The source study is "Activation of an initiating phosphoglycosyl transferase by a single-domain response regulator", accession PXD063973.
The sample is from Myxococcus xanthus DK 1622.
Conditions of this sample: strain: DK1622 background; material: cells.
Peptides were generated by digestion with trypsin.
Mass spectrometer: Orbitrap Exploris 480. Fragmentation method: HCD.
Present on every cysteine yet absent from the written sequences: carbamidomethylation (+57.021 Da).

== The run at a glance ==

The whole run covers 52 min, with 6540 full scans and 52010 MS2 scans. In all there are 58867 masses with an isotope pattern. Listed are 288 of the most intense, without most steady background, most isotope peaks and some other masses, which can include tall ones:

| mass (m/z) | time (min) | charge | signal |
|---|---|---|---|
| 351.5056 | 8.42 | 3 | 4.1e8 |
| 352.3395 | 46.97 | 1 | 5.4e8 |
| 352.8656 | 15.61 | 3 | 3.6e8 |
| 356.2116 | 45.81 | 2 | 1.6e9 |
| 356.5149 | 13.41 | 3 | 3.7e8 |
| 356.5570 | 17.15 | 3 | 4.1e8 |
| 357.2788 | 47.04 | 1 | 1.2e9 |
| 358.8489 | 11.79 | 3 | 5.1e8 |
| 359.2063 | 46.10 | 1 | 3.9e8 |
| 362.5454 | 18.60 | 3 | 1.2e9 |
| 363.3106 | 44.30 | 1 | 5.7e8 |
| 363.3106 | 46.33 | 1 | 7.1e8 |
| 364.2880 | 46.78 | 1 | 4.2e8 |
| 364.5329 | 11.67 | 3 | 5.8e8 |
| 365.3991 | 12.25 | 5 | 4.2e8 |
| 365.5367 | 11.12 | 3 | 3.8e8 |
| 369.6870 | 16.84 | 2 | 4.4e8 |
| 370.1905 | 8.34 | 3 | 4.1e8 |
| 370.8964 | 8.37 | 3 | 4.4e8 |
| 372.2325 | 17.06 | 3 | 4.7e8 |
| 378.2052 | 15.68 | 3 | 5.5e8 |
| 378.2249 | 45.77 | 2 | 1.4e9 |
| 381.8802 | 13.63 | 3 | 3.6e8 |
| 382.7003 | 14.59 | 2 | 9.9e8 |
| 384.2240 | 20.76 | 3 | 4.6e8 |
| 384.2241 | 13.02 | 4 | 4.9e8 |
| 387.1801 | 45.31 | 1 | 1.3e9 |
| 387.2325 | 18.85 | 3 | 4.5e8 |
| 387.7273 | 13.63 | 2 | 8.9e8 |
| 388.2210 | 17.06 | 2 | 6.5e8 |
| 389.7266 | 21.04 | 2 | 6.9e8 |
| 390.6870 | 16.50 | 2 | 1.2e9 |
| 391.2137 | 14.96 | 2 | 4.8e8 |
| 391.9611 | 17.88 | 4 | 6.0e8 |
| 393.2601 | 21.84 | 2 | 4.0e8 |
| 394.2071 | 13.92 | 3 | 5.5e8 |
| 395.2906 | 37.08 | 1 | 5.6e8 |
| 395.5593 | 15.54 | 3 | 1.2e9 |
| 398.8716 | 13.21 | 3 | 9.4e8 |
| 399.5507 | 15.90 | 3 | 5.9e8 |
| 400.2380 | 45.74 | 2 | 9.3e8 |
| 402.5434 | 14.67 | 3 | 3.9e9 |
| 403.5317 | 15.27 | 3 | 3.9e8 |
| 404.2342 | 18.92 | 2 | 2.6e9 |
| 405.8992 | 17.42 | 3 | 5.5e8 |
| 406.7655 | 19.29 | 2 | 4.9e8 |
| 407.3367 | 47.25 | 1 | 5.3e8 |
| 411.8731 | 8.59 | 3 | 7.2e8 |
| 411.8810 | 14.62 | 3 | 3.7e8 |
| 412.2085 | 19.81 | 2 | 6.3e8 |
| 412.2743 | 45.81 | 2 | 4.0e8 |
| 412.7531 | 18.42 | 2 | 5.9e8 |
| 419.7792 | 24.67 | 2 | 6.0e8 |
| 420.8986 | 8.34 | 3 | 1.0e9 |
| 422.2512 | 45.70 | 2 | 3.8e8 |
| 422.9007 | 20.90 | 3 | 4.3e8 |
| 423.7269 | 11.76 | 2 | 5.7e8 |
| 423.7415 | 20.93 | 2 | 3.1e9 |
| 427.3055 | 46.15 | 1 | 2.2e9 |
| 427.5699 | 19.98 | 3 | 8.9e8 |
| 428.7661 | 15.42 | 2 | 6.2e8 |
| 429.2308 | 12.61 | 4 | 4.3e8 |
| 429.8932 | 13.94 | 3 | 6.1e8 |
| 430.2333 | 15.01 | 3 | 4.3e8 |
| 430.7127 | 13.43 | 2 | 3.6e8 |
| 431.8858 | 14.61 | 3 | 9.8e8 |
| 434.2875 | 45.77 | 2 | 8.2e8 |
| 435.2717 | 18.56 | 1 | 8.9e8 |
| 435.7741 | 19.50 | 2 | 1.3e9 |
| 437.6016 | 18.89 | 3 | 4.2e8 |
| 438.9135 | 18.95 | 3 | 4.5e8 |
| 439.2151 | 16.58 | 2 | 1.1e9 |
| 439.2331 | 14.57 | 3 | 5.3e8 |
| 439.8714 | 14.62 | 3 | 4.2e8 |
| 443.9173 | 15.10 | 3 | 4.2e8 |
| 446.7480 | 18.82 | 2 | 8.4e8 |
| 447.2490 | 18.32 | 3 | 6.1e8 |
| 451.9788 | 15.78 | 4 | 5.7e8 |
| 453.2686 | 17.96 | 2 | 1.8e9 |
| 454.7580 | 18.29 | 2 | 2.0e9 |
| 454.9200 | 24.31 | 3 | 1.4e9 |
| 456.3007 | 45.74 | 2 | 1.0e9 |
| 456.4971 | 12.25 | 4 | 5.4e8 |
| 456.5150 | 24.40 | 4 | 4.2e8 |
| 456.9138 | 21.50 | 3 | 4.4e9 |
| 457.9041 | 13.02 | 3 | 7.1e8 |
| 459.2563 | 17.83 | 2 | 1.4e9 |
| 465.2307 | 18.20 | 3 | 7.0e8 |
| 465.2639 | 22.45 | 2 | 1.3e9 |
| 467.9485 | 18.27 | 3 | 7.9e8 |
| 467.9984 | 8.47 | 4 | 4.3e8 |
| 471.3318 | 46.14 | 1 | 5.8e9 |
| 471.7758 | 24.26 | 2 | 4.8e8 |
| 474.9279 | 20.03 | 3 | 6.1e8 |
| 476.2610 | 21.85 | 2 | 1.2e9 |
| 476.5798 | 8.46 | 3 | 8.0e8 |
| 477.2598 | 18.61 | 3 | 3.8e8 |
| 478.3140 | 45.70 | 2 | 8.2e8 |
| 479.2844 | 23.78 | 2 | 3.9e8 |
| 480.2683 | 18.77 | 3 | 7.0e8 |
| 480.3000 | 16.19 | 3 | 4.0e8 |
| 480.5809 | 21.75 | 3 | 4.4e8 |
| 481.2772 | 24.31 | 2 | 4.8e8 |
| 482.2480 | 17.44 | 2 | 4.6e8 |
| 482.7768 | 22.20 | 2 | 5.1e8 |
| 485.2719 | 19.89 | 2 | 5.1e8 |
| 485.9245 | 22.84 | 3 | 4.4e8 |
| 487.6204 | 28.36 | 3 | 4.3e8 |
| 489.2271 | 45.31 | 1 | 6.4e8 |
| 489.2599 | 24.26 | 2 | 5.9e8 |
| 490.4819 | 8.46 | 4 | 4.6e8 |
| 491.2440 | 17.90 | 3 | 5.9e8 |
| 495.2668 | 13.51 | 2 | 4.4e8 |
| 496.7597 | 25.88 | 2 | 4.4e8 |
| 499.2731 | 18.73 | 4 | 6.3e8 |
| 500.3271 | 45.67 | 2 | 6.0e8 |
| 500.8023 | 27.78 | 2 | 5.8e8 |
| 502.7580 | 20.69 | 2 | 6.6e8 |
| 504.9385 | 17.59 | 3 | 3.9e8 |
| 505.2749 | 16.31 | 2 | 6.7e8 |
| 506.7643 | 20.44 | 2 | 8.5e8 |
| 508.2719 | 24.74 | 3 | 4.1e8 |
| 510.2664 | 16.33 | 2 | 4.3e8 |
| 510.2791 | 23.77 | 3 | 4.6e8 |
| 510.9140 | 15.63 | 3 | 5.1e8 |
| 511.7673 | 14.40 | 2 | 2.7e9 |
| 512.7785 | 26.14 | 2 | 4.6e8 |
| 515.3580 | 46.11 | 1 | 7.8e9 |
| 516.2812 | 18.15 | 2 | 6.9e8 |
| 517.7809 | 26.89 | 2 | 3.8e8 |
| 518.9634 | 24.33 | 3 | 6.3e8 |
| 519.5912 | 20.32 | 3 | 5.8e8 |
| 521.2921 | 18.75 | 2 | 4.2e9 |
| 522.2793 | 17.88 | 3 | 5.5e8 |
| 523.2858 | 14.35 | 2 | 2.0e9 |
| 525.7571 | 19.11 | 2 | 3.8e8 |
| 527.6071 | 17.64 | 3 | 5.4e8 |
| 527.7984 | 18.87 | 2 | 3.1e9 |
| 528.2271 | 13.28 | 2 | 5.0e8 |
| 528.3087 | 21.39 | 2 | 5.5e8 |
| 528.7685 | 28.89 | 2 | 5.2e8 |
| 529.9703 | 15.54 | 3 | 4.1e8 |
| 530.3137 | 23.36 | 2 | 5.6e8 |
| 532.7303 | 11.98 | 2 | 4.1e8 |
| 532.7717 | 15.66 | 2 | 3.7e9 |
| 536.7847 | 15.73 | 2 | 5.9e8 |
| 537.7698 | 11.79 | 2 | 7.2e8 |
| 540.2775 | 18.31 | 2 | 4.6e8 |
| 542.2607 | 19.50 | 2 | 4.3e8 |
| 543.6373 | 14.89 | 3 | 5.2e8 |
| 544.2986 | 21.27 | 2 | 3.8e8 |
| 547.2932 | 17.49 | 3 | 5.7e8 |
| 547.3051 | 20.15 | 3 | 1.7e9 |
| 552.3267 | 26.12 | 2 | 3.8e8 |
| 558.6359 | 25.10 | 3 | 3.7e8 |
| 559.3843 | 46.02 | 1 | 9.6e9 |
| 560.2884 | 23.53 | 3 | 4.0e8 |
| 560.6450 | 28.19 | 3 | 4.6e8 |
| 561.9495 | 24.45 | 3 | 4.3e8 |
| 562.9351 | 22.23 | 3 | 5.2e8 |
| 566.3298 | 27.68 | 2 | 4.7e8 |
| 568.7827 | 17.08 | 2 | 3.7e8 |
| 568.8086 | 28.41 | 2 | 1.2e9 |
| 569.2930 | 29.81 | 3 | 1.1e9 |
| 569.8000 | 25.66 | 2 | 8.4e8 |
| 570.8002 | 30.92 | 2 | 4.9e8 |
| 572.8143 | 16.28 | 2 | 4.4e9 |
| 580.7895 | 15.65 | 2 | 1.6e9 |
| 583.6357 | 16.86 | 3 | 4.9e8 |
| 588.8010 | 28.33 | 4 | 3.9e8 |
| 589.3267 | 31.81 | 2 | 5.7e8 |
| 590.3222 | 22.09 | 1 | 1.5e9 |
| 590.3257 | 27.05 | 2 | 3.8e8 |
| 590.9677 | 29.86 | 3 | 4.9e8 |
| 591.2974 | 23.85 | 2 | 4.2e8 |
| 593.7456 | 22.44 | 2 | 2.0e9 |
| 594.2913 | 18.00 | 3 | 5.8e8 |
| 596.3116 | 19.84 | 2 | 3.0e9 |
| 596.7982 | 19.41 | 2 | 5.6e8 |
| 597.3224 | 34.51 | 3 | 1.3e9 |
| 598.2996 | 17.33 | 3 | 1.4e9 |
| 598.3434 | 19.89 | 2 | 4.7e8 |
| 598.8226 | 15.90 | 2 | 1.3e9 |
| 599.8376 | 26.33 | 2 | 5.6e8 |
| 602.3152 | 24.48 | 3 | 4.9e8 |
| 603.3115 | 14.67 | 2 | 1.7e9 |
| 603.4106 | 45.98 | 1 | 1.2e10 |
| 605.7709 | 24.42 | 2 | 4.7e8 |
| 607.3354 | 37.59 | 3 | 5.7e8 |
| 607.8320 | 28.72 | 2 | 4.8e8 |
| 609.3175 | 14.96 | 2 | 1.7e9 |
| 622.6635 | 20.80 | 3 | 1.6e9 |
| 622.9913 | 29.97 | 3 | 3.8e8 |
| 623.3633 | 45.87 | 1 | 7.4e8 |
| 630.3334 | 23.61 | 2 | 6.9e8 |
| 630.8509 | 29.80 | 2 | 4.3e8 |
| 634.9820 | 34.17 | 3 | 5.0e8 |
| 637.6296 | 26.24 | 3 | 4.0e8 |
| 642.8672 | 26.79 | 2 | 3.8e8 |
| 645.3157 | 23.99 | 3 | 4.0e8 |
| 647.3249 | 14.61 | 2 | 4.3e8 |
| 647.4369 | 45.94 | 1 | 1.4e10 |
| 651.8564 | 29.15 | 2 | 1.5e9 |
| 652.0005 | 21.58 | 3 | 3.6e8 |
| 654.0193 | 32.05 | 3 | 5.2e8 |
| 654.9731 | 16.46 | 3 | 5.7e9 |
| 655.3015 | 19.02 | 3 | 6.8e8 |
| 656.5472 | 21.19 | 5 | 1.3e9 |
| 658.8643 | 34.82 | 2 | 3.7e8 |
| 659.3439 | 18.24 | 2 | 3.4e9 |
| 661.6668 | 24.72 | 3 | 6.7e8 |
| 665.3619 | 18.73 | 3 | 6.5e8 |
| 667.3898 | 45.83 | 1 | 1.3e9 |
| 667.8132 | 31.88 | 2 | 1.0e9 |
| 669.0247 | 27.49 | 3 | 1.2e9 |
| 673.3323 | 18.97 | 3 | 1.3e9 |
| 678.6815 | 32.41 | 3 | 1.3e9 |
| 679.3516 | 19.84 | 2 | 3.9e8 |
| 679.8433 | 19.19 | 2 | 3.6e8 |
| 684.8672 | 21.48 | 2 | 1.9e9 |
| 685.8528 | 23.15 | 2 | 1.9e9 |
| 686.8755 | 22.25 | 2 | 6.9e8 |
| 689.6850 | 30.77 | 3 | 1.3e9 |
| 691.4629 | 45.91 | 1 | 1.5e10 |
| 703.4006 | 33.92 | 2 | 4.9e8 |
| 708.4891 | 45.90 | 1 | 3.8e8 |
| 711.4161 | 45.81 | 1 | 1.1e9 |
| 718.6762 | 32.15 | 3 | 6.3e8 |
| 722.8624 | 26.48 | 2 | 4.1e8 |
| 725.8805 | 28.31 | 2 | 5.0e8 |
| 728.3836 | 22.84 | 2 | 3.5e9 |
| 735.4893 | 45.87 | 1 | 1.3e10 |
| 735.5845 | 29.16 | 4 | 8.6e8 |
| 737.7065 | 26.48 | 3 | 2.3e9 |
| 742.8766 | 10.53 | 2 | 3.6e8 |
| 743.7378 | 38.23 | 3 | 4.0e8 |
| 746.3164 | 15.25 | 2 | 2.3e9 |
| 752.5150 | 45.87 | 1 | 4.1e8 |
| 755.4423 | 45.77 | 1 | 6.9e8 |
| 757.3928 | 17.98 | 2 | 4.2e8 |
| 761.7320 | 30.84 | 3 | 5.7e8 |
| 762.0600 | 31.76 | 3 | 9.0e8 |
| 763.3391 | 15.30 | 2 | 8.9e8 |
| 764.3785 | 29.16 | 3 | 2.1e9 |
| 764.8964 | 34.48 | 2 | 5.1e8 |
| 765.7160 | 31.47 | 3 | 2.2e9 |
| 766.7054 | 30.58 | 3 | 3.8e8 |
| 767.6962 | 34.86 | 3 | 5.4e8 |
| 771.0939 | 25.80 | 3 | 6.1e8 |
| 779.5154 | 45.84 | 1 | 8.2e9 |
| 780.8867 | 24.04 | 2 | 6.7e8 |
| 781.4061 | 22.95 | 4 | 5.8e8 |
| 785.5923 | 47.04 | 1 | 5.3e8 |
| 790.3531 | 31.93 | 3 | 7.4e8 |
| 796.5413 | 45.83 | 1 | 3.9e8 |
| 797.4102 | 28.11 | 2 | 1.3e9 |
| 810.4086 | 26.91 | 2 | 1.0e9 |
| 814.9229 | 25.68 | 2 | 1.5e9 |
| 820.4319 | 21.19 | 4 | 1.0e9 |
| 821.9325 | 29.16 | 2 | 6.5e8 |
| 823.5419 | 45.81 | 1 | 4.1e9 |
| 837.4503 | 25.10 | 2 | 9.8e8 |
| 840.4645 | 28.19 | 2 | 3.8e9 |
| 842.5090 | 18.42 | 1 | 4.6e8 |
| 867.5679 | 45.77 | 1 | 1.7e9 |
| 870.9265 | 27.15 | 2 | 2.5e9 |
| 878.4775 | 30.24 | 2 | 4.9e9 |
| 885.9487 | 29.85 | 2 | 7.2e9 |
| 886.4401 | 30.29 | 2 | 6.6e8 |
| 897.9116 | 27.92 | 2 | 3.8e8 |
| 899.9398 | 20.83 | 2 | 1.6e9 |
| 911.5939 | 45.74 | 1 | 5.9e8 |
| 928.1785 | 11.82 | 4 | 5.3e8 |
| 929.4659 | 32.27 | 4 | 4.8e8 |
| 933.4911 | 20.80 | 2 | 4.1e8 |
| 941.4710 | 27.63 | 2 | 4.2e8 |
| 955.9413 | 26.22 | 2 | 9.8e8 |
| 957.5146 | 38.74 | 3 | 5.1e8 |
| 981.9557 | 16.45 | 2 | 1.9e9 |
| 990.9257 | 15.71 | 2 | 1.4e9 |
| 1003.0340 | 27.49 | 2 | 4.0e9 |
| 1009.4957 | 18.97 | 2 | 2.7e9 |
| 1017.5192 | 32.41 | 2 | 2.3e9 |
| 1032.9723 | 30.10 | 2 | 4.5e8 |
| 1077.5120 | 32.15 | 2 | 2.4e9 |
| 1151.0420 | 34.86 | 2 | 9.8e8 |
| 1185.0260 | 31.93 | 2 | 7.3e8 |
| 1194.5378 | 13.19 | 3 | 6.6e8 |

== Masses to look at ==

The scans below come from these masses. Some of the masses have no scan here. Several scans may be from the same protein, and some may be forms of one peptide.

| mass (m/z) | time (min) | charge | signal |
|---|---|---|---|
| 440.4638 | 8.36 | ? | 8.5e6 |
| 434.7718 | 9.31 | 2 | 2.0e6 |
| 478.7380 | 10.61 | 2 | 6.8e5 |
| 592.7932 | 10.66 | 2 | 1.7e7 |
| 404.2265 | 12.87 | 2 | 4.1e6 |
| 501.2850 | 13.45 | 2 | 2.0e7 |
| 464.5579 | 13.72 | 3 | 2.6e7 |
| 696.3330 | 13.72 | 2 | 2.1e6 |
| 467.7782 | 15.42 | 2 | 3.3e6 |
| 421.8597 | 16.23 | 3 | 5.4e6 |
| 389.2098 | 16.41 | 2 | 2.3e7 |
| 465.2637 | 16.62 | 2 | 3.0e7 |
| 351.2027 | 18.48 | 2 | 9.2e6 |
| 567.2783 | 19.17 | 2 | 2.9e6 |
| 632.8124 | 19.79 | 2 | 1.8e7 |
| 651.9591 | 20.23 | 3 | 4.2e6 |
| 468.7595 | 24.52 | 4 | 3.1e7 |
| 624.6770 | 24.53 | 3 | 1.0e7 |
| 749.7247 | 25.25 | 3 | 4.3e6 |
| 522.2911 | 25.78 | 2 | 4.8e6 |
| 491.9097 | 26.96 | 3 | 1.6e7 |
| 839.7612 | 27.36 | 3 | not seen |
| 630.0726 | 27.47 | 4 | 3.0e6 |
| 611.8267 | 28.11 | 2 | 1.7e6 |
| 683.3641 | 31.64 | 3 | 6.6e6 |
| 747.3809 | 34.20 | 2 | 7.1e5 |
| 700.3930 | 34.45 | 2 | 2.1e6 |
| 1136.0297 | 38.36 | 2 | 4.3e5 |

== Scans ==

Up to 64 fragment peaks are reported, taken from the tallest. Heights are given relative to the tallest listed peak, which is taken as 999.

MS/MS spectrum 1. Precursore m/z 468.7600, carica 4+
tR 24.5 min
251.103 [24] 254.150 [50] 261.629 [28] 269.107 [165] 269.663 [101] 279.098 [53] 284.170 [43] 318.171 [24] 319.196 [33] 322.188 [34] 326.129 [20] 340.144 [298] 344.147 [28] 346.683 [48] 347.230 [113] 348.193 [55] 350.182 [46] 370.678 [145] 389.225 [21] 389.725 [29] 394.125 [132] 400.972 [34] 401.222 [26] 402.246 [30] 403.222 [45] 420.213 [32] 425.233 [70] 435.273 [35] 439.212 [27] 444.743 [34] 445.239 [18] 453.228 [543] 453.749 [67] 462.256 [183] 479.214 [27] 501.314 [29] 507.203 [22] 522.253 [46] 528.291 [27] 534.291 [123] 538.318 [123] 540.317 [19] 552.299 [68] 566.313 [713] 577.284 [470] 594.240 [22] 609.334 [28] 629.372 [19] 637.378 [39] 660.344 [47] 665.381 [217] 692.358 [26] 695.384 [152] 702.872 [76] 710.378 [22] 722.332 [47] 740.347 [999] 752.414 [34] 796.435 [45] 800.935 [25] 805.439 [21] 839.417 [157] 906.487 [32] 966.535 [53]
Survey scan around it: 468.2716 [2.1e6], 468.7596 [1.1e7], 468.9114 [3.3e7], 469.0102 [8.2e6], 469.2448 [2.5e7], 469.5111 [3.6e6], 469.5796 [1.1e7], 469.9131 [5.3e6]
Best match: ASIPVMGHLGLTPQSVHK [90%]
Peak labels: {"254.150": "b3-H2O", "284.170": "y2", "348.193": "y6^2", "400.972": "y15^4", "401.222": "y15^4+i", "425.233": "y12^3", "444.743": "b9-H2O^2", "453.749": "b9^2", "534.291": "y15^3", "540.317": "y10^2", "695.384": "y6", "702.872": "y13^2", "752.414": "y14^2", "796.435": "y7", "800.935": "y15^2", "906.487": "b9", "966.535": "y9"}
Further peaks fit a co-eluting peptide: MHALIVYDDLSK, 3+, precursor 468.91. Ions: b2 269.107, b3 340.144, y3 347.230, b4 453.228, y4 462.256, b5 566.313, y5 577.284, b6 665.381, y6 740.347, y7 839.417

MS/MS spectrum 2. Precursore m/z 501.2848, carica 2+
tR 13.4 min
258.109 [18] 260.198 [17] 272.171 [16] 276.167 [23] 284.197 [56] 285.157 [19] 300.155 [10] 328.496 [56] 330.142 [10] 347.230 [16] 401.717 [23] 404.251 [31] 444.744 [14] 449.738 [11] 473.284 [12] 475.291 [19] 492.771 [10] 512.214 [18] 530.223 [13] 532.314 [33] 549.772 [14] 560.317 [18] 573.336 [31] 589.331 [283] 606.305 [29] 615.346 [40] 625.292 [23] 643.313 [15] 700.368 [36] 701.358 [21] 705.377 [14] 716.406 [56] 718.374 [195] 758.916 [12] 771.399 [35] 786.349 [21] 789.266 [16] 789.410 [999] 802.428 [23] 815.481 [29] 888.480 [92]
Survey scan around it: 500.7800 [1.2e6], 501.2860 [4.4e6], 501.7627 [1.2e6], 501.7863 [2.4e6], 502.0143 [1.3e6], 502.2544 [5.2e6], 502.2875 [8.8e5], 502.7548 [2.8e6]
Best match: LVAEGGAGSIK [99%]
Peak labels: {"258.109": "internal AEG", "260.198": "y2", "284.197": "b3", "300.155": "internal VAE", "347.230": "y3", "404.251": "y4", "444.744": "y10^2", "475.291": "y5", "492.771": "precursor-NH3^2", "532.314": "y6", "589.331": "y7", "700.368": "y8-H2O", "718.374": "y8", "771.399": "y9-H2O", "789.410": "y9", "888.480": "y10"}

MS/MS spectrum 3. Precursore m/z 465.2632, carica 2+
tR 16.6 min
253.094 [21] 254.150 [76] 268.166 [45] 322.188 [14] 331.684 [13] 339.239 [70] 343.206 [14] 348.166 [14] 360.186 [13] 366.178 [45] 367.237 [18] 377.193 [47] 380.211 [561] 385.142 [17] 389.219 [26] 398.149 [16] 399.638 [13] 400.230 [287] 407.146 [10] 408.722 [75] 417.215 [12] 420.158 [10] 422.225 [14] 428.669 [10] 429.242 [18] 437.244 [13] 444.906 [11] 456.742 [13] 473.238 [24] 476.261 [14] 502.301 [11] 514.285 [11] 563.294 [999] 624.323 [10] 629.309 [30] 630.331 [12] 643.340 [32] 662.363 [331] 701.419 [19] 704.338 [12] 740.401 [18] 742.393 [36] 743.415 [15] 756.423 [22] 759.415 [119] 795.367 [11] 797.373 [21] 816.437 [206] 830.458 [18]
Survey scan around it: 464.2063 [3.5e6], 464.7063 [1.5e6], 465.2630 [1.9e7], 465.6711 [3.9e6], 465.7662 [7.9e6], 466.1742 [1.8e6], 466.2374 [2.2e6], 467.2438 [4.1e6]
Best match: LGPVYGRPA [99%]
Peak labels: {"254.150": "internal GPV", "268.166": "b3", "331.684": "y6^2", "339.239": "a4", "343.206": "y3", "367.237": "b4", "377.193": "internal YGR", "380.211": "y7^2", "400.230": "y4", "408.722": "y8^2", "417.215": "internal GPVY", "476.261": "internal VYGR", "563.294": "y5", "662.363": "y6", "742.393": "y7-NH3", "743.415": "b7", "759.415": "y7", "816.437": "y8"}

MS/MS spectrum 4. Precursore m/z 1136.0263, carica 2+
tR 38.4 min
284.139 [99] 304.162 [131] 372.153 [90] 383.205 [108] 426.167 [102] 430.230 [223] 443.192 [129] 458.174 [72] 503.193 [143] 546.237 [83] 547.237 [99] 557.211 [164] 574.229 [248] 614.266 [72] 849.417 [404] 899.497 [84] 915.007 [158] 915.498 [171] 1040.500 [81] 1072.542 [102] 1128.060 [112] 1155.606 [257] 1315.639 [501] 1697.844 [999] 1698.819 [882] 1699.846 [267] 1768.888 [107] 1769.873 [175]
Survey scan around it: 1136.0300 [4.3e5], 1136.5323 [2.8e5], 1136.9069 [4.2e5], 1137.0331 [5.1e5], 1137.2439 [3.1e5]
Best match: MDANAAPWVCPVAEVLAGDER [90%]
Peak labels: {"284.139": "internal PW", "304.162": "y2", "372.153": "internal DANA", "503.193": "b5", "546.237": "a6", "547.237": "y5", "557.211": "b6-NH3", "574.229": "b6", "849.417": "y15^2", "1155.606": "y11", "1315.639": "y12", "1697.844": "y15", "1768.888": "y16"}

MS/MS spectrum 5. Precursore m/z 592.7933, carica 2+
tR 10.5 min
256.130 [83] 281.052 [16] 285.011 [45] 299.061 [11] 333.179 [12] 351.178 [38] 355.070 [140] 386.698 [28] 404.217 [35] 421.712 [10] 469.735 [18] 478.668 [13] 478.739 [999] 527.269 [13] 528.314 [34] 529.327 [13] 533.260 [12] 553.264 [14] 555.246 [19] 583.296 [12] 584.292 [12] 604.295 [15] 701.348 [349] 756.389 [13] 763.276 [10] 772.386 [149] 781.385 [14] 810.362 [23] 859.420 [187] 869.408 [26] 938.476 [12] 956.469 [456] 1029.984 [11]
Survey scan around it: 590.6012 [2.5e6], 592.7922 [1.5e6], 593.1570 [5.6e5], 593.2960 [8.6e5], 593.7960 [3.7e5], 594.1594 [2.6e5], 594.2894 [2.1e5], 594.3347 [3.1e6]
Best match: VEPSAPAEAGEK [99%]
Peak labels: {"256.130": "internal PSA", "333.179": "y3", "351.178": "y7^2", "386.698": "y8^2", "404.217": "y4", "469.735": "y10-H2O^2", "478.739": "y10^2", "533.260": "y5", "553.264": "internal PSAPAE", "555.246": "internal PAEAGE", "604.295": "y6", "701.348": "y7", "772.386": "y8", "781.385": "b8", "859.420": "y9", "956.469": "y10"}

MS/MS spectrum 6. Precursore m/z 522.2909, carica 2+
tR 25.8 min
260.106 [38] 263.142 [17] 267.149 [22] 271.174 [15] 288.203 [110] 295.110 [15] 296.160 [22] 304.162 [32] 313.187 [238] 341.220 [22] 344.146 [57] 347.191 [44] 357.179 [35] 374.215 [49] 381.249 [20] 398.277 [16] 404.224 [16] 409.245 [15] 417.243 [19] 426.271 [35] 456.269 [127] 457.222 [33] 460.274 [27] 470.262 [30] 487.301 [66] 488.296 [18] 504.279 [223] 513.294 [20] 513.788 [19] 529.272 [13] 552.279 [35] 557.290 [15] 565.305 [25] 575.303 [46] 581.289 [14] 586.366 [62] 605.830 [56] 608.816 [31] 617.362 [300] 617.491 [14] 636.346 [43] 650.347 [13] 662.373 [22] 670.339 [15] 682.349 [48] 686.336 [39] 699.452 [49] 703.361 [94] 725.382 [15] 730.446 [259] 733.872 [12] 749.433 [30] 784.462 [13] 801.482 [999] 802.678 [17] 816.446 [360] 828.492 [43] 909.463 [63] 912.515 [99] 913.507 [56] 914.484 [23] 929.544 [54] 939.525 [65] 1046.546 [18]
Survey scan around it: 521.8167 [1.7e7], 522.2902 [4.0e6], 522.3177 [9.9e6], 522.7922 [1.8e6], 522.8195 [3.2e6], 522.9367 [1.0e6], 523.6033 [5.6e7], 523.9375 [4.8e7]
Best match: NILQDIAEK [99%]
Peak labels: {"341.220": "b3", "347.191": "y3", "357.179": "internal LQD", "456.269": "y8-H2O^2", "460.274": "y4", "470.262": "internal ILQD", "557.290": "y5-H2O", "575.303": "y5", "686.336": "y6-NH3", "703.361": "y6", "816.446": "y7", "912.515": "y8-NH3"}
Further peaks fit a co-eluting peptide: LQALISEIR, 2+, precursor 521.82. Ions: y2 288.203, b3 313.187, y3 417.243, b4 426.271, y4 504.279, y5 617.362, y6 730.446, y7 801.482, y8 929.544

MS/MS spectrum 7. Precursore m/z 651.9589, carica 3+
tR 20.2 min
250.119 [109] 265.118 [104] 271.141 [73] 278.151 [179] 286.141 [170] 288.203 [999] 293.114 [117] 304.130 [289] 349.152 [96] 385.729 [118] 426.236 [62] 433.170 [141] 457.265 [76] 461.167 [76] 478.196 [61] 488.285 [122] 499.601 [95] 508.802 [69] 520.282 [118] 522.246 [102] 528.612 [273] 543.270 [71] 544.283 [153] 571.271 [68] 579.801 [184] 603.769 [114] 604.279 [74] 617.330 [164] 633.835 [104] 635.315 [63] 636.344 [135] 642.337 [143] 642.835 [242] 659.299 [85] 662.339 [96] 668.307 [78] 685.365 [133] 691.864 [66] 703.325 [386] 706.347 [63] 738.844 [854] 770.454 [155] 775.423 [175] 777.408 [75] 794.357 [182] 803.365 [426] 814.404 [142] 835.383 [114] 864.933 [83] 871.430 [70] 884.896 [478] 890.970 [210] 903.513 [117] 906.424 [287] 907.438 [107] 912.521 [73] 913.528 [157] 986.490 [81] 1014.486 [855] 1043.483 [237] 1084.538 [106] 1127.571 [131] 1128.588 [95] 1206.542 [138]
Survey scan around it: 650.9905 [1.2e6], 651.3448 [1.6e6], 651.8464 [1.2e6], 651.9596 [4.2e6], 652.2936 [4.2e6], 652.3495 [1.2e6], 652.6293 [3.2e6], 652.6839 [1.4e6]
Best match: ANYEAAQYHAEADELMK [99%]
Peak labels: {"271.141": "internal AAQ", "278.151": "y2", "349.152": "b3", "461.167": "b4-NH3", "478.196": "b4", "520.282": "y4", "522.246": "y9^2", "603.769": "y10^2", "635.315": "y5", "659.299": "y11-NH3^2", "703.325": "y12^2", "706.347": "y6", "738.844": "y13^2", "794.357": "y14-H2O^2", "803.365": "y14^2", "835.383": "y7", "884.896": "y15^2", "906.424": "y8", "1043.483": "y9", "1206.542": "y10"}

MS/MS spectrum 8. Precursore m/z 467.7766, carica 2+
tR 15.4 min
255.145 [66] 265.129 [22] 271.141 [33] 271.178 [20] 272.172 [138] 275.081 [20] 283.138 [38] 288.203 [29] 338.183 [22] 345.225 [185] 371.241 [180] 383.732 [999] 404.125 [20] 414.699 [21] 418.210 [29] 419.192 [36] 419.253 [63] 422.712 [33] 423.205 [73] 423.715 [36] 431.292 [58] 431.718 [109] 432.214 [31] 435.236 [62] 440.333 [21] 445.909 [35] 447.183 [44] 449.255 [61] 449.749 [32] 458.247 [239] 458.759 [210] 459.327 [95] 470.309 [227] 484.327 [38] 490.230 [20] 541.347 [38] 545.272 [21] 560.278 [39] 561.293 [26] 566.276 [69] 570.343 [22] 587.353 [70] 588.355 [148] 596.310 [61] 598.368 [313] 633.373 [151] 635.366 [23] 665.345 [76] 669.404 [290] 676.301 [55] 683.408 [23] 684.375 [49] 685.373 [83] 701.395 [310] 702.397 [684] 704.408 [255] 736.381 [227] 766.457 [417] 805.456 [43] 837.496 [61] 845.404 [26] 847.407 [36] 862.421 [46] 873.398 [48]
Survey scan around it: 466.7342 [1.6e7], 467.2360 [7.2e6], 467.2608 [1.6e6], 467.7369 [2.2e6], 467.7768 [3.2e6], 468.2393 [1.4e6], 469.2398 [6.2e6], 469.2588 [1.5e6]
Best match: PAPAGGPVLR [99%]
Peak labels: {"271.178": "y5^2", "288.203": "y2", "383.732": "y8^2", "419.253": "y9^2", "484.327": "y4", "541.347": "y5", "598.368": "y6", "669.404": "y7", "766.457": "y8", "837.496": "y9"}

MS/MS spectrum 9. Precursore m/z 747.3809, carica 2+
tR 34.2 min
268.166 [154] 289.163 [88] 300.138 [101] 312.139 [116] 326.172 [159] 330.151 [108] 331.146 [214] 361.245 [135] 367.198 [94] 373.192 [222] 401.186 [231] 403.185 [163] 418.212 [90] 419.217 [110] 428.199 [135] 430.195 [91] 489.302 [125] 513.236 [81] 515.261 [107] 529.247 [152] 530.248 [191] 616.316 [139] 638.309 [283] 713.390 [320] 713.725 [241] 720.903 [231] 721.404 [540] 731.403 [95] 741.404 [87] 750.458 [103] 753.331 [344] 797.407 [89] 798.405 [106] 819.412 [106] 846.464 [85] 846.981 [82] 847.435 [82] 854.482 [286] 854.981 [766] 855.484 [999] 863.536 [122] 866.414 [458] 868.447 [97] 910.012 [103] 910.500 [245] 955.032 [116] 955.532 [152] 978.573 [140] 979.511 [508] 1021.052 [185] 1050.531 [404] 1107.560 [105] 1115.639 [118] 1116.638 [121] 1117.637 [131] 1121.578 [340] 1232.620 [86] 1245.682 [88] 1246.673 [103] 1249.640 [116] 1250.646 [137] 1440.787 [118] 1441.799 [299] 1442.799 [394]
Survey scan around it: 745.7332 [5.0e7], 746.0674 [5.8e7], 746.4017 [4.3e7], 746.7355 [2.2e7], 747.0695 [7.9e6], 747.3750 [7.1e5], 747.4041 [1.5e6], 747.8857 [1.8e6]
Best match: LMQAALLDYWGGR [99%]
Peak labels: {"289.163": "y3", "331.146": "internal MQA", "373.192": "b3", "515.261": "b5", "616.316": "y11-H2O^2", "638.309": "y5", "753.331": "y6", "866.414": "y7", "979.511": "y8", "1050.531": "y9", "1121.578": "y10", "1232.620": "y11-NH3", "1249.640": "y11", "1250.646": "y11+i"}

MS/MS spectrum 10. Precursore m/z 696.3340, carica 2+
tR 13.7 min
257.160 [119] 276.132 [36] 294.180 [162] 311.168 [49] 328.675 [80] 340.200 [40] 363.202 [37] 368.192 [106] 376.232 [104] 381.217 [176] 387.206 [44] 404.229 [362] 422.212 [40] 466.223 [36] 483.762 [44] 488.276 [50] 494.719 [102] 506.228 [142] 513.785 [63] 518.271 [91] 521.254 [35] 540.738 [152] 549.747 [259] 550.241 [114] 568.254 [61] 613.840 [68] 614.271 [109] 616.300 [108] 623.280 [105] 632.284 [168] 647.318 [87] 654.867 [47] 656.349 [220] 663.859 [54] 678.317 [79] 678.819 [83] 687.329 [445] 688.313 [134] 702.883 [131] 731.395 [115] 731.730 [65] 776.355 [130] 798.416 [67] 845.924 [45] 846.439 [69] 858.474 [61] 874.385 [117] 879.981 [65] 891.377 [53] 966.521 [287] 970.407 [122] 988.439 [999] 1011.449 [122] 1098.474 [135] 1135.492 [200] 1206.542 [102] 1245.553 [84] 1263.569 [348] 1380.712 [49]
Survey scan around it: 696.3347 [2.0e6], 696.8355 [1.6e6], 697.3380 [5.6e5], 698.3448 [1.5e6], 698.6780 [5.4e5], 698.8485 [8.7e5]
Best match: KGAFPDEEHSFK [99%]
Peak labels: {"257.160": "b3", "276.132": "internal GAF", "294.180": "y2", "363.202": "y3-H2O", "376.232": "a4", "381.217": "y3", "387.206": "b4-NH3", "404.229": "b4", "494.719": "y8^2", "506.228": "b9^2", "518.271": "y4", "540.738": "b10-H2O^2", "549.747": "b10^2", "568.254": "y9^2", "614.271": "b11-H2O^2", "616.300": "b6", "623.280": "b11^2", "632.284": "y11^2", "647.318": "y5", "687.329": "precursor-H2O^2", "776.355": "y6", "874.385": "b8", "891.377": "y7", "970.407": "y8-H2O", "988.439": "y8", "1011.449": "b9", "1098.474": "b10", "1135.492": "y9", "1206.542": "y10", "1245.553": "b11", "1263.569": "y11"}

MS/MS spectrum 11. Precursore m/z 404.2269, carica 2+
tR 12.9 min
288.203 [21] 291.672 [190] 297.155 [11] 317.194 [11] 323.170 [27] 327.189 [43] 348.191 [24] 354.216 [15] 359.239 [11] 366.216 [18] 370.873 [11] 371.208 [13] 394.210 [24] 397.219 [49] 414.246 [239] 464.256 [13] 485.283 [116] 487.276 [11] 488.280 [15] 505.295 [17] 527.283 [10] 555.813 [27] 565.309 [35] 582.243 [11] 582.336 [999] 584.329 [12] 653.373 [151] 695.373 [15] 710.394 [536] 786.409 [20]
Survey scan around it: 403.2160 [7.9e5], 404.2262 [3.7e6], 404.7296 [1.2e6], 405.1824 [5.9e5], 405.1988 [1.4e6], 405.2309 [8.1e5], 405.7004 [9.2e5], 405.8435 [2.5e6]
Best match: PGAPAPAAR [99%]
Peak labels: {"291.672": "y6^2", "297.155": "internal GAPA", "317.194": "y3", "323.170": "b4", "327.189": "y7^2", "366.216": "a5", "394.210": "b5", "397.219": "y4-NH3", "414.246": "y4", "485.283": "y5", "565.309": "y6-NH3", "582.336": "y6", "653.373": "y7", "710.394": "y8"}

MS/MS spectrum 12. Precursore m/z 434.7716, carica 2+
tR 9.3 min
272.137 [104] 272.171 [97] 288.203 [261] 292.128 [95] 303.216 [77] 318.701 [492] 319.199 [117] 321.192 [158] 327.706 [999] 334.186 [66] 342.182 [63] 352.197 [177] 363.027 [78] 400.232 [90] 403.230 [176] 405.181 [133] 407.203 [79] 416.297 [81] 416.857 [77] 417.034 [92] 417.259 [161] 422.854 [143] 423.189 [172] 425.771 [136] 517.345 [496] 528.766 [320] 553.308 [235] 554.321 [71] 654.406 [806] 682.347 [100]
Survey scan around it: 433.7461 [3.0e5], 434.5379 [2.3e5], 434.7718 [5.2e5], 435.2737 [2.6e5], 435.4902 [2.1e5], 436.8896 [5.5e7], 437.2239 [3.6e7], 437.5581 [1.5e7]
Best match: TIHTLKR [95%]
Peak labels: {"303.216": "y2", "318.701": "y5-H2O^2", "327.706": "y5^2", "334.186": "b3-H2O", "352.197": "b3", "416.297": "y3", "425.771": "precursor-H2O^2", "517.345": "y4", "654.406": "y5"}

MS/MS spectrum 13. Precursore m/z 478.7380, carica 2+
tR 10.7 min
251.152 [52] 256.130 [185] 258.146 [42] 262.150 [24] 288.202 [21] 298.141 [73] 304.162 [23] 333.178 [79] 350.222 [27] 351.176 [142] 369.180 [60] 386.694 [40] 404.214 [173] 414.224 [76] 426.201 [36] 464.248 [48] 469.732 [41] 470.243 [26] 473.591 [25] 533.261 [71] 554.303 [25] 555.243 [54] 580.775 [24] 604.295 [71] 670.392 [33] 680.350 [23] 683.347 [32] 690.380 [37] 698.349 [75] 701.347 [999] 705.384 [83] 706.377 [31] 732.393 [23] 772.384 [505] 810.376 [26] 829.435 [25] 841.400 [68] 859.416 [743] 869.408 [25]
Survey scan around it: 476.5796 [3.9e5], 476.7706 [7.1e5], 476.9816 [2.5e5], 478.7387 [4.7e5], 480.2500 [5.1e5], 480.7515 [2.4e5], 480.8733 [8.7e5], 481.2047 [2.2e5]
Relative to scan 5, the neutral mass is about 228.11 Da lighter. The peaks in common include scan 5's y4, y5, y6, y7, y7^2, y8, y8^2 and y9.
Best match: PSAPAEAGEK [99%]
Peak labels: {"256.130": "b3", "258.146": "y2-H2O", "298.141": "internal PAE", "333.178": "y3", "351.176": "y7^2", "369.180": "internal APAE", "386.694": "y8^2", "404.214": "y4", "426.201": "internal PAEAG", "469.732": "precursor-H2O^2", "533.261": "y5", "555.243": "internal PAEAGE", "604.295": "y6", "701.347": "y7", "772.384": "y8", "841.400": "y9-H2O", "859.416": "y9"}

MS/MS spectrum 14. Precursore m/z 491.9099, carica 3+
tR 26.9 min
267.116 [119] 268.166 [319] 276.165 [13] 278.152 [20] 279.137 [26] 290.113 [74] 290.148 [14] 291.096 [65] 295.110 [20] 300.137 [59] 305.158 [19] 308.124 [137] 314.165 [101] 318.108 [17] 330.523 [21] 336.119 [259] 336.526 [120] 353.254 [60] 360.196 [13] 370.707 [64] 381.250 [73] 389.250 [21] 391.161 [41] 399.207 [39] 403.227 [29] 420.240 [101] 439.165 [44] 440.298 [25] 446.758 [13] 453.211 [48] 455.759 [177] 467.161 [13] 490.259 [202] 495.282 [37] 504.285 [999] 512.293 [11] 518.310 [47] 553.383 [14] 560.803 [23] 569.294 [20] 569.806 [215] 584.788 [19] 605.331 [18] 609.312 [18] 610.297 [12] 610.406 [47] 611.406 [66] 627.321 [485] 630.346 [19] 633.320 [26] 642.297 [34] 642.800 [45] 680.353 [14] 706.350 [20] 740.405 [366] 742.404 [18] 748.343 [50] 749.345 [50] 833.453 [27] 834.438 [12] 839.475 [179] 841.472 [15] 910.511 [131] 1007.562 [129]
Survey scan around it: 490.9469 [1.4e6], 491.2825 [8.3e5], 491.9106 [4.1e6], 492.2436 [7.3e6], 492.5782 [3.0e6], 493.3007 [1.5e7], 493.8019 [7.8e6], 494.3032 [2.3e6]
Best match: none found

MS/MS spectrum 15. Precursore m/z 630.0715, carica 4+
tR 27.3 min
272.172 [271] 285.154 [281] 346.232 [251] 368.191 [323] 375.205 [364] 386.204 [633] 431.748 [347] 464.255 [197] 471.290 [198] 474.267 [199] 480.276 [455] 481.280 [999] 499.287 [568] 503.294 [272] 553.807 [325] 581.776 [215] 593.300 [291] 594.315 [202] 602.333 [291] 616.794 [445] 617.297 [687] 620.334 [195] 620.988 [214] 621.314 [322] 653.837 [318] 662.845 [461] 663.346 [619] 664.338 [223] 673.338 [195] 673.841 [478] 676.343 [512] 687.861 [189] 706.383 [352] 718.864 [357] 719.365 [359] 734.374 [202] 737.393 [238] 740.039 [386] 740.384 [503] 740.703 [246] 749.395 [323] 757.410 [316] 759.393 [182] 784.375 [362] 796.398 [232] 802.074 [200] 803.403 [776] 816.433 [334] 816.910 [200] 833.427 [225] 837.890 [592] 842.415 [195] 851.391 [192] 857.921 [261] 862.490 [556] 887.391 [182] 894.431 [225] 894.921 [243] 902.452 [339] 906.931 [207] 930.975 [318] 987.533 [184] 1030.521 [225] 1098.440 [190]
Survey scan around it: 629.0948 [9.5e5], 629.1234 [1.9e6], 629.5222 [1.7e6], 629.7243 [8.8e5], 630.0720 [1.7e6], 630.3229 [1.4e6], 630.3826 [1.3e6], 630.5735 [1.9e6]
Best match: RAHVVADLPFMSYQVSNQEAVR [90%]
Peak labels: {"375.205": "b7^2", "431.748": "b8^2", "474.267": "y4", "480.276": "b9^2", "553.807": "b10^2", "602.333": "y5", "653.837": "b12-H2O^2", "662.845": "b12^2", "663.346": "b12^2+i", "749.395": "b7", "803.403": "y7", "862.490": "b8", "902.452": "y8", "1030.521": "y9"}

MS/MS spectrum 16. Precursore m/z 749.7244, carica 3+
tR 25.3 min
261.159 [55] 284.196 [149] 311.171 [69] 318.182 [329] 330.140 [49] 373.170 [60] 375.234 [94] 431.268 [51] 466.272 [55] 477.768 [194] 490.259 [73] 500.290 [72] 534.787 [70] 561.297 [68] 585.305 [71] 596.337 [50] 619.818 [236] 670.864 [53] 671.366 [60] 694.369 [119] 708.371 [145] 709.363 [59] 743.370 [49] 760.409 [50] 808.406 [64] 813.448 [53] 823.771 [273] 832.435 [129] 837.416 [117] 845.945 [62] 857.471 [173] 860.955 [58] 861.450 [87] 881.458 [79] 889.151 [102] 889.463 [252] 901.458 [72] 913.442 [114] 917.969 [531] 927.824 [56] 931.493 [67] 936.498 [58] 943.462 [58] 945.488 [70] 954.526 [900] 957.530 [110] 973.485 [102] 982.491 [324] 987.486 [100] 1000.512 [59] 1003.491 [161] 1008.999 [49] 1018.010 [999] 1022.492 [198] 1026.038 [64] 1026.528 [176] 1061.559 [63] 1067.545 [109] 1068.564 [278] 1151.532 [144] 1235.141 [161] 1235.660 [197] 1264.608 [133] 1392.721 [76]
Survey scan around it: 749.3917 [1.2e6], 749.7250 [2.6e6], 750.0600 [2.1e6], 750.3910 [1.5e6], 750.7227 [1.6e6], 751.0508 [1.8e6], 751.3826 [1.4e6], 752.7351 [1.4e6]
Best match: LVAEGGAGSIKLEGGAEFADTVR [99%]
Peak labels: {"284.196": "b3", "375.234": "y3", "490.259": "y4", "561.297": "y5", "708.371": "y6", "837.416": "y7", "860.955": "y17^2", "861.450": "y17^2+i", "889.463": "y18^2", "917.969": "y19^2", "973.485": "y20-H2O^2", "982.491": "y20^2", "987.486": "b21^2", "1008.999": "y21-H2O^2", "1018.010": "y21^2", "1022.492": "y10", "1067.545": "y22^2", "1151.532": "y11", "1264.608": "y12", "1392.721": "y13"}

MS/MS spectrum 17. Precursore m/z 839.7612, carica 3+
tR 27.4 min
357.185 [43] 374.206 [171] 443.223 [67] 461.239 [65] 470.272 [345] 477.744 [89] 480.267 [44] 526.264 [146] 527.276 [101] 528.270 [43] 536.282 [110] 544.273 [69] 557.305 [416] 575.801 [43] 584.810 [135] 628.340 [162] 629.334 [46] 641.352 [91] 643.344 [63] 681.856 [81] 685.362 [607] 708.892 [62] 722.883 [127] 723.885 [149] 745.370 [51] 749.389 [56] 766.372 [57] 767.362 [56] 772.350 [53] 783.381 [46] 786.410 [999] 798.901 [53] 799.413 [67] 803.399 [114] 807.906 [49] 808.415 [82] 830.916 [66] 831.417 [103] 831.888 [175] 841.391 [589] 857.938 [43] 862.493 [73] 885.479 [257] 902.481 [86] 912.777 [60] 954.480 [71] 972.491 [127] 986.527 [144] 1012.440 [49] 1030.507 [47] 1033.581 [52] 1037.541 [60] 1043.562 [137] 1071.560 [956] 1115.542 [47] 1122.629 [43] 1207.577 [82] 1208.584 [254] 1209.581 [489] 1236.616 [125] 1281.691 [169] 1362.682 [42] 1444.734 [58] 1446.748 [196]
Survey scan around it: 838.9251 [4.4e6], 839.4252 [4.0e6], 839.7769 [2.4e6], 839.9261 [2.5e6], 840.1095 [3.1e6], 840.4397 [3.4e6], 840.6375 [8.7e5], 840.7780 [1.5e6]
Same neutral mass as scan 15, in a different charge state and at about the same time. Shared peaks include scan 15's b8, b9^2, y7 and y9.
Best match: RAHVVADLPFMSYQVSNQEAVR [60%] or another sequence or form [40%]
Peak labels: {"443.223": "y8-NH3^2", "480.267": "b9^2", "799.413": "b14-H2O^2", "803.399": "y7", "808.415": "b14^2", "857.938": "b15^2", "862.493": "b8", "902.481": "y8", "1030.507": "y9"}
Further peaks fit a co-eluting peptide: MAGIRPTGSTVPLYSTVTGAPIDGR, 3+, precursor 839.78. Ions: y5 557.305, y6 628.340, y7 685.362, y8 786.410, y9 885.479, b10 972.491, y10 986.527, b11 1071.560, y12 1236.616, b13 1281.691, y14 1446.748

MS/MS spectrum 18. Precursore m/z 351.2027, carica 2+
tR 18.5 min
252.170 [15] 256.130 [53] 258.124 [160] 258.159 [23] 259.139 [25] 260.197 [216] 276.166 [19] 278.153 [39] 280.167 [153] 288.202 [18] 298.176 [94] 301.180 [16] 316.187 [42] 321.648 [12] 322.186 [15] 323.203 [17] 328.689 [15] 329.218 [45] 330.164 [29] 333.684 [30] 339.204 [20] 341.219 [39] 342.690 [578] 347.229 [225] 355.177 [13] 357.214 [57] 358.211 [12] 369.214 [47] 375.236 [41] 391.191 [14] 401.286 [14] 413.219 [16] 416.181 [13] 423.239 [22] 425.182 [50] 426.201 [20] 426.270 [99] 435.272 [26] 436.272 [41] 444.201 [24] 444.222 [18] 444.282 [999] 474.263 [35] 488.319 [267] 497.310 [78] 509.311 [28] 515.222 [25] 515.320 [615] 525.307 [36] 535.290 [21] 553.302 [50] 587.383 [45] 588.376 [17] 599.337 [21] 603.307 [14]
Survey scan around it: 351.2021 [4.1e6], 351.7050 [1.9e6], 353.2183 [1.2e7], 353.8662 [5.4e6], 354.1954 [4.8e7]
Best match: no reliable match

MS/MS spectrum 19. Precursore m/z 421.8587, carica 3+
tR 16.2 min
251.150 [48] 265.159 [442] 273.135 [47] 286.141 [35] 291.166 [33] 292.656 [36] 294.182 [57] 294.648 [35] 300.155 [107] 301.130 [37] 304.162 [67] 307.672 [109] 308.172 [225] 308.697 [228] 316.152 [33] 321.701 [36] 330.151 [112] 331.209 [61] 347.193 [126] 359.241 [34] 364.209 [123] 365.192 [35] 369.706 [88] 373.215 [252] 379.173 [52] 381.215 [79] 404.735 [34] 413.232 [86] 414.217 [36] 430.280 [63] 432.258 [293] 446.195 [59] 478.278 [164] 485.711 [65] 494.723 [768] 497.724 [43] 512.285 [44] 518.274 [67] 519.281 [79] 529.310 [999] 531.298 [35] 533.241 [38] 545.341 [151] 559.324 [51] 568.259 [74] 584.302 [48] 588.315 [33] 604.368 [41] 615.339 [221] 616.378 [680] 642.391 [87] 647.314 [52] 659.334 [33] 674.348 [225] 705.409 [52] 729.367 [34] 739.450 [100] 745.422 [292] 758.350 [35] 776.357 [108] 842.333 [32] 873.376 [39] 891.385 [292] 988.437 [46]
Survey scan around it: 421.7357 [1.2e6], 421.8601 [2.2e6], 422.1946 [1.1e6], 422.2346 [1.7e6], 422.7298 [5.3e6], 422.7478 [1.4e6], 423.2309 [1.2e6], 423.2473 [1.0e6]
Against scan 10, this peptide measures about 128.10 Da lighter. Recurring here: scan 10's y3, y4, y5, y6, y7, y8, y8^2 and y9^2.
Best match: GAFPDEEHSFK [99%]
Peak labels: {"294.182": "y2", "330.151": "y8^3", "379.173": "y9^3", "381.215": "y3", "446.195": "y7^2", "485.711": "y8-H2O^2", "494.723": "y8^2", "518.274": "y4", "568.259": "y9^2", "647.314": "y5", "758.350": "y6-H2O", "776.357": "y6", "873.376": "y7-H2O", "891.385": "y7", "988.437": "y8"}
Further peaks fit a co-eluting peptide: LIHYPPLKER, 3+, precursor 422.58. Ions: y2 304.162, y3 432.258, y4 545.341, y5 642.391, y6 739.450

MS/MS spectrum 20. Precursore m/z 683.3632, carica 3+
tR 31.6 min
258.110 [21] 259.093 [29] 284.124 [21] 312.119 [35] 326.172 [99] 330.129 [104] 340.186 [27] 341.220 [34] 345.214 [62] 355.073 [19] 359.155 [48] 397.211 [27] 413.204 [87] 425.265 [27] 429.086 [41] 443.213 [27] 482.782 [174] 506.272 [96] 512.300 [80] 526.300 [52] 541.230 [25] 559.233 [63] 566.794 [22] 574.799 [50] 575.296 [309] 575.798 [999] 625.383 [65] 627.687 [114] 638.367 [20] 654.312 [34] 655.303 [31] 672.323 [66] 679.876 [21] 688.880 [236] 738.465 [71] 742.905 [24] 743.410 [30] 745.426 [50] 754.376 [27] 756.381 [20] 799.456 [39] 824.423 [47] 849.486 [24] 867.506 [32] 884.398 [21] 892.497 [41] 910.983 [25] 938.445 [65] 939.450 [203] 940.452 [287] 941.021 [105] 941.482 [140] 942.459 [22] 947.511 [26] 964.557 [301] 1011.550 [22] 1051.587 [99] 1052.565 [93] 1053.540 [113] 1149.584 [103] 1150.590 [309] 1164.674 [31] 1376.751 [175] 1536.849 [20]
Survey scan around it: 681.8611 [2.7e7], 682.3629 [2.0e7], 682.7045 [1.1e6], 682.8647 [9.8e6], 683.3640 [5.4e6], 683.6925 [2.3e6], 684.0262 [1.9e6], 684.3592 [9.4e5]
Best match: TQEEAIPDLSPELLSLHR [99%]
Peak labels: {"312.119": "internal EEA-H2O", "326.172": "internal IPD", "330.129": "internal EEA", "340.186": "internal PEL", "359.155": "b3", "397.211": "internal AIPD", "413.204": "internal PDLS", "425.265": "y3", "443.213": "internal EEAI", "482.782": "y8^2", "512.300": "y4", "526.300": "y9^2", "541.230": "b5-H2O", "559.233": "b5", "625.383": "y5", "654.312": "b6-H2O", "655.303": "b6-NH3", "672.323": "b6", "679.876": "y12-H2O^2", "688.880": "y12^2", "738.465": "y6", "745.426": "y13^2", "849.486": "y7-H2O", "867.506": "y7", "884.398": "b8", "964.557": "y8", "1051.587": "y9", "1164.674": "y10", "1376.751": "y12"}

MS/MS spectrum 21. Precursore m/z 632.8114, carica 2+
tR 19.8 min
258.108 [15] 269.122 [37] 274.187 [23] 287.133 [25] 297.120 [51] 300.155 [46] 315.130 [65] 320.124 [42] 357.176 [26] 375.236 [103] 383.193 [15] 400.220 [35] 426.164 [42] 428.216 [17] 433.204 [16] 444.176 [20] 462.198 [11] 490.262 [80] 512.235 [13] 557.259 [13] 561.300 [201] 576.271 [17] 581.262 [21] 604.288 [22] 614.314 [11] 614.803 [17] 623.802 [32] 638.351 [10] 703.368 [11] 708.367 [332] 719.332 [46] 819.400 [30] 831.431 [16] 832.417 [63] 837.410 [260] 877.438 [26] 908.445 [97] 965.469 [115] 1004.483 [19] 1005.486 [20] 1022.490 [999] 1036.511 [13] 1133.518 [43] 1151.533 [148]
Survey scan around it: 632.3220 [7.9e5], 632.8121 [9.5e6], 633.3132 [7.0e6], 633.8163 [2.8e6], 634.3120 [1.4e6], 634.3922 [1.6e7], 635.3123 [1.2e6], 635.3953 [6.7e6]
Compared with scan 16, the neutral mass is about 982.54 Da lighter. Shared peaks include that scan's y3, y4, y5, y6, y7, y10 and y11. Moved by the same mass, divided by the ion's charge: scan 16's y22^2 to 576.271 (y11^2 here).
Best match: LEGGAEFADTVR [99%]
Peak labels: {"258.108": "internal GAE", "274.187": "y2", "300.155": "b3", "315.130": "internal EGGA", "357.176": "b4", "375.236": "y3", "400.220": "a5", "428.216": "b5", "490.262": "y4", "557.259": "b6", "561.300": "y5", "576.271": "y11^2", "623.802": "precursor-H2O^2", "708.367": "y6", "819.400": "y7-H2O", "837.410": "y7", "908.445": "y8", "965.469": "y9", "1004.483": "y10-H2O", "1005.486": "y10-H2O+i", "1022.490": "y10", "1133.518": "y11-H2O", "1151.533": "y11"}

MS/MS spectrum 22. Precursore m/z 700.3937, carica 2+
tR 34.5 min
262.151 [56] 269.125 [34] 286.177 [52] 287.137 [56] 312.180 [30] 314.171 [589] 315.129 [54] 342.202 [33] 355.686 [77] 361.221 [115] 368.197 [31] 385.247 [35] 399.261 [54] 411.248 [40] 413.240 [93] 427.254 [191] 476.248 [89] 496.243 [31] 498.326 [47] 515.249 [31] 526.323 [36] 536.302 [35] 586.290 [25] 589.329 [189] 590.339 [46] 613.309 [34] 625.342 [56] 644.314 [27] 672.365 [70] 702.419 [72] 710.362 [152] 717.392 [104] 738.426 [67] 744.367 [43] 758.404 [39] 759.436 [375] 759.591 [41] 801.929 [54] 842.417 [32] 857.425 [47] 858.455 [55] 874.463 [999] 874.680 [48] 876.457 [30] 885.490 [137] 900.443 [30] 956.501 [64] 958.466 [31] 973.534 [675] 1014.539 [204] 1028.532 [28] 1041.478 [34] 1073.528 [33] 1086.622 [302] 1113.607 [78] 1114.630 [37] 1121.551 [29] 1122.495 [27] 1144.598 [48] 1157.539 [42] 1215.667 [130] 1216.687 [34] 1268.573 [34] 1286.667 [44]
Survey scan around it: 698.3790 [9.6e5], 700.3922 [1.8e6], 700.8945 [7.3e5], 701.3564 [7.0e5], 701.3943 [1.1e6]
Best match: LAELVDGLLDVSR [99%]
Peak labels: {"262.151": "y2", "286.177": "a3", "314.171": "b3", "342.202": "internal ELV", "361.221": "y3", "399.261": "a4", "413.240": "internal AELV", "427.254": "b4", "476.248": "y4", "498.326": "a5", "526.323": "b5", "589.329": "y5", "702.419": "y6", "759.436": "y7", "857.425": "y8-NH3", "874.463": "y8", "956.501": "y9-NH3", "973.534": "y9", "1086.622": "y10", "1215.667": "y11"}

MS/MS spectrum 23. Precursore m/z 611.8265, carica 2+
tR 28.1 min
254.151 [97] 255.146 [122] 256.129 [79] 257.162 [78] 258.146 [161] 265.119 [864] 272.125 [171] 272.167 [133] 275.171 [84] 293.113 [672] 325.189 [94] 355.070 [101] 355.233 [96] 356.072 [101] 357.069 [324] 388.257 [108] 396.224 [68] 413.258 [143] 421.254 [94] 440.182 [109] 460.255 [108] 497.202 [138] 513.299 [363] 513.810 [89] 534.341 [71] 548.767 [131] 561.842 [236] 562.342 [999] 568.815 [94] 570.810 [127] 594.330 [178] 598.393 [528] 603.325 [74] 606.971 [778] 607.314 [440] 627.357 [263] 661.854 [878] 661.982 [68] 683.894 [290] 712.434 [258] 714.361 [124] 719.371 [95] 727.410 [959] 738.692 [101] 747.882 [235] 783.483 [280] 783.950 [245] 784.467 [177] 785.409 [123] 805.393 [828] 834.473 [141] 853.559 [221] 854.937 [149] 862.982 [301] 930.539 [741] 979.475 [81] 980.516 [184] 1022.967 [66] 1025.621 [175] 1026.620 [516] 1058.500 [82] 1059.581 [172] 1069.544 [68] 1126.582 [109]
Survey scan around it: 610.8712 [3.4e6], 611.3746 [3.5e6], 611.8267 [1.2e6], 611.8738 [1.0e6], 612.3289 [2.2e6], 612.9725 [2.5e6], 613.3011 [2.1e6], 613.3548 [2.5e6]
Best match: YEFANPLLQK [99%]
Peak labels: {"257.162": "y2-H2O", "258.146": "y2-NH3", "265.119": "a2", "275.171": "y2", "293.113": "b2", "325.189": "internal NPL", "355.233": "internal LLQ", "388.257": "y3", "396.224": "internal ANPL", "440.182": "b3", "598.393": "y5", "712.434": "y6", "783.483": "y7", "930.539": "y8", "1059.581": "y9"}

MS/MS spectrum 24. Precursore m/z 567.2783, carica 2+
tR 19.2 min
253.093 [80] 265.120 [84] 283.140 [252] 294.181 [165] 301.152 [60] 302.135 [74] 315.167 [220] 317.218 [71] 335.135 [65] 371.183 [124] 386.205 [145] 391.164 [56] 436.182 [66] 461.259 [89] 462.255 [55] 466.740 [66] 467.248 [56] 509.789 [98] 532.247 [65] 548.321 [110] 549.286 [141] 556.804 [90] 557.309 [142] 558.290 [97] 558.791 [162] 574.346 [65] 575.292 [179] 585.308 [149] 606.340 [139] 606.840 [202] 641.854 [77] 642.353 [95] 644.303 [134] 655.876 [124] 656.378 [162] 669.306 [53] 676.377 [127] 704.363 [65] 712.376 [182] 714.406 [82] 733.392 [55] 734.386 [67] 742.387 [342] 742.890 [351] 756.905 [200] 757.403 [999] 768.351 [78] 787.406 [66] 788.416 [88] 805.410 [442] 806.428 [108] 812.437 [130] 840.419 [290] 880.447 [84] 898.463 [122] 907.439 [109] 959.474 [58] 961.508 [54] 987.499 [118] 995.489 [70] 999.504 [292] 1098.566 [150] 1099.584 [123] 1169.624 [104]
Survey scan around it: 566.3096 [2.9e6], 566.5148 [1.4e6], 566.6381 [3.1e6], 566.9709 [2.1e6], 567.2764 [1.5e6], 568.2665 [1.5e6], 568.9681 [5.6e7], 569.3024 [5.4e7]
Best match: GDGVEEMVVAK [90%]
Peak labels: {"317.218": "y3", "676.377": "y6", "787.406": "y7-H2O", "805.410": "y7", "961.508": "y9"}

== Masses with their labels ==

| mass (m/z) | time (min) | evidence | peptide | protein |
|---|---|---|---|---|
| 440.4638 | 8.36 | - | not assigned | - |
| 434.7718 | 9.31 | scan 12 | TIHTLKR | panB |
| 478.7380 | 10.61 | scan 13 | PSAPAEAGEK | panB |
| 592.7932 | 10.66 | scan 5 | VEPSAPAEAGEK | panB |
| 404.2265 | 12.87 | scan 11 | PGAPAPAAR | panB |
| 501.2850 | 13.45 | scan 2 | LVAEGGAGSIK | panB |
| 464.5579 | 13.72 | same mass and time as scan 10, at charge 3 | KGAFPDEEHSFK | panB |
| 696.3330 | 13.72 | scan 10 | KGAFPDEEHSFK | panB |
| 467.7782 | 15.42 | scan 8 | PAPAGGPVLR | FHA domain/tetratricopeptide repeat protein (Q1D7R2) |
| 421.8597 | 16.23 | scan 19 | GAFPDEEHSFK | panB |
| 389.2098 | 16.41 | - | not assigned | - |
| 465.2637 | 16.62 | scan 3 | LGPVYGRPA | panB |
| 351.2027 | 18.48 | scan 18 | not assigned | - |
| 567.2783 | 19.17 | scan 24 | GDGVEEMVVAK | FHA domain/tetratricopeptide repeat protein (Q1D7R2) |
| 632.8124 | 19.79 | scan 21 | LEGGAEFADTVR | panB |
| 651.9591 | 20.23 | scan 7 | ANYEAAQYHAEADELMK | FHA domain/tetratricopeptide repeat protein (Q1D7R2) |
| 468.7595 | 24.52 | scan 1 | ASIPVMGHLGLTPQSVHK | panB |
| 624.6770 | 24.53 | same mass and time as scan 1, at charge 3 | ASIPVMGHLGLTPQSVHK | panB |
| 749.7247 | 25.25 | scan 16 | LVAEGGAGSIKLEGGAEFADTVR | panB |
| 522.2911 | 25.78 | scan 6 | NILQDIAEK | FHA domain/tetratricopeptide repeat protein (Q1D7R2) |
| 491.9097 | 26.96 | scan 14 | not assigned | - |
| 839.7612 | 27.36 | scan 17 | RAHVVADLPFMSYQVSNQEAVR (uncertain) | panB, if the peptide is right |
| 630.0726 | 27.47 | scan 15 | RAHVVADLPFMSYQVSNQEAVR | panB |
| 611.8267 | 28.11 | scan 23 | YEFANPLLQK | histidine kinase (Q1DFP7) |
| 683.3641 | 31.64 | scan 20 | TQEEAIPDLSPELLSLHR | histidine kinase (Q1DFP7) |
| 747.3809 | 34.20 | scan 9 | LMQAALLDYWGGR | FHA domain/tetratricopeptide repeat protein (Q1D7R2) |
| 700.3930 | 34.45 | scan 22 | LAELVDGLLDVSR | histidine kinase (Q1DFP7) |
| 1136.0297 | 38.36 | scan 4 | MDANAAPWVCPVAEVLAGDER | FHA domain/tetratricopeptide repeat protein (Q1D7R2) |

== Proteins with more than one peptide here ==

- Scans 1, 2, 3, 5, 10, 11, 12, 13, 15, 16, 19 and 21: 12 peptides of 3-methyl-2-oxobutanoate hydroxymethyltransferase (panB, Q1DAN9). These scans cover residues 6-12, 79-100, 105-127, 132-149, 256-267 and 276-305 of its 305 residues. Scan 17 may belong here too.
- Scans 4, 6, 7, 8, 9 and 24: 6 peptides of FHA domain/tetratricopeptide repeat protein (MXAN_3108, Q1D7R2). These scans cover residues 168-177, 516-536, 556-568, 581-597, 650-658 and 726-736 of its 743 residues.
- Scans 20, 22 and 23: 3 peptides of histidine kinase (MXAN_0245, Q1DFP7). These scans cover residues 221-230, 241-258 and 517-529 of its 689 residues.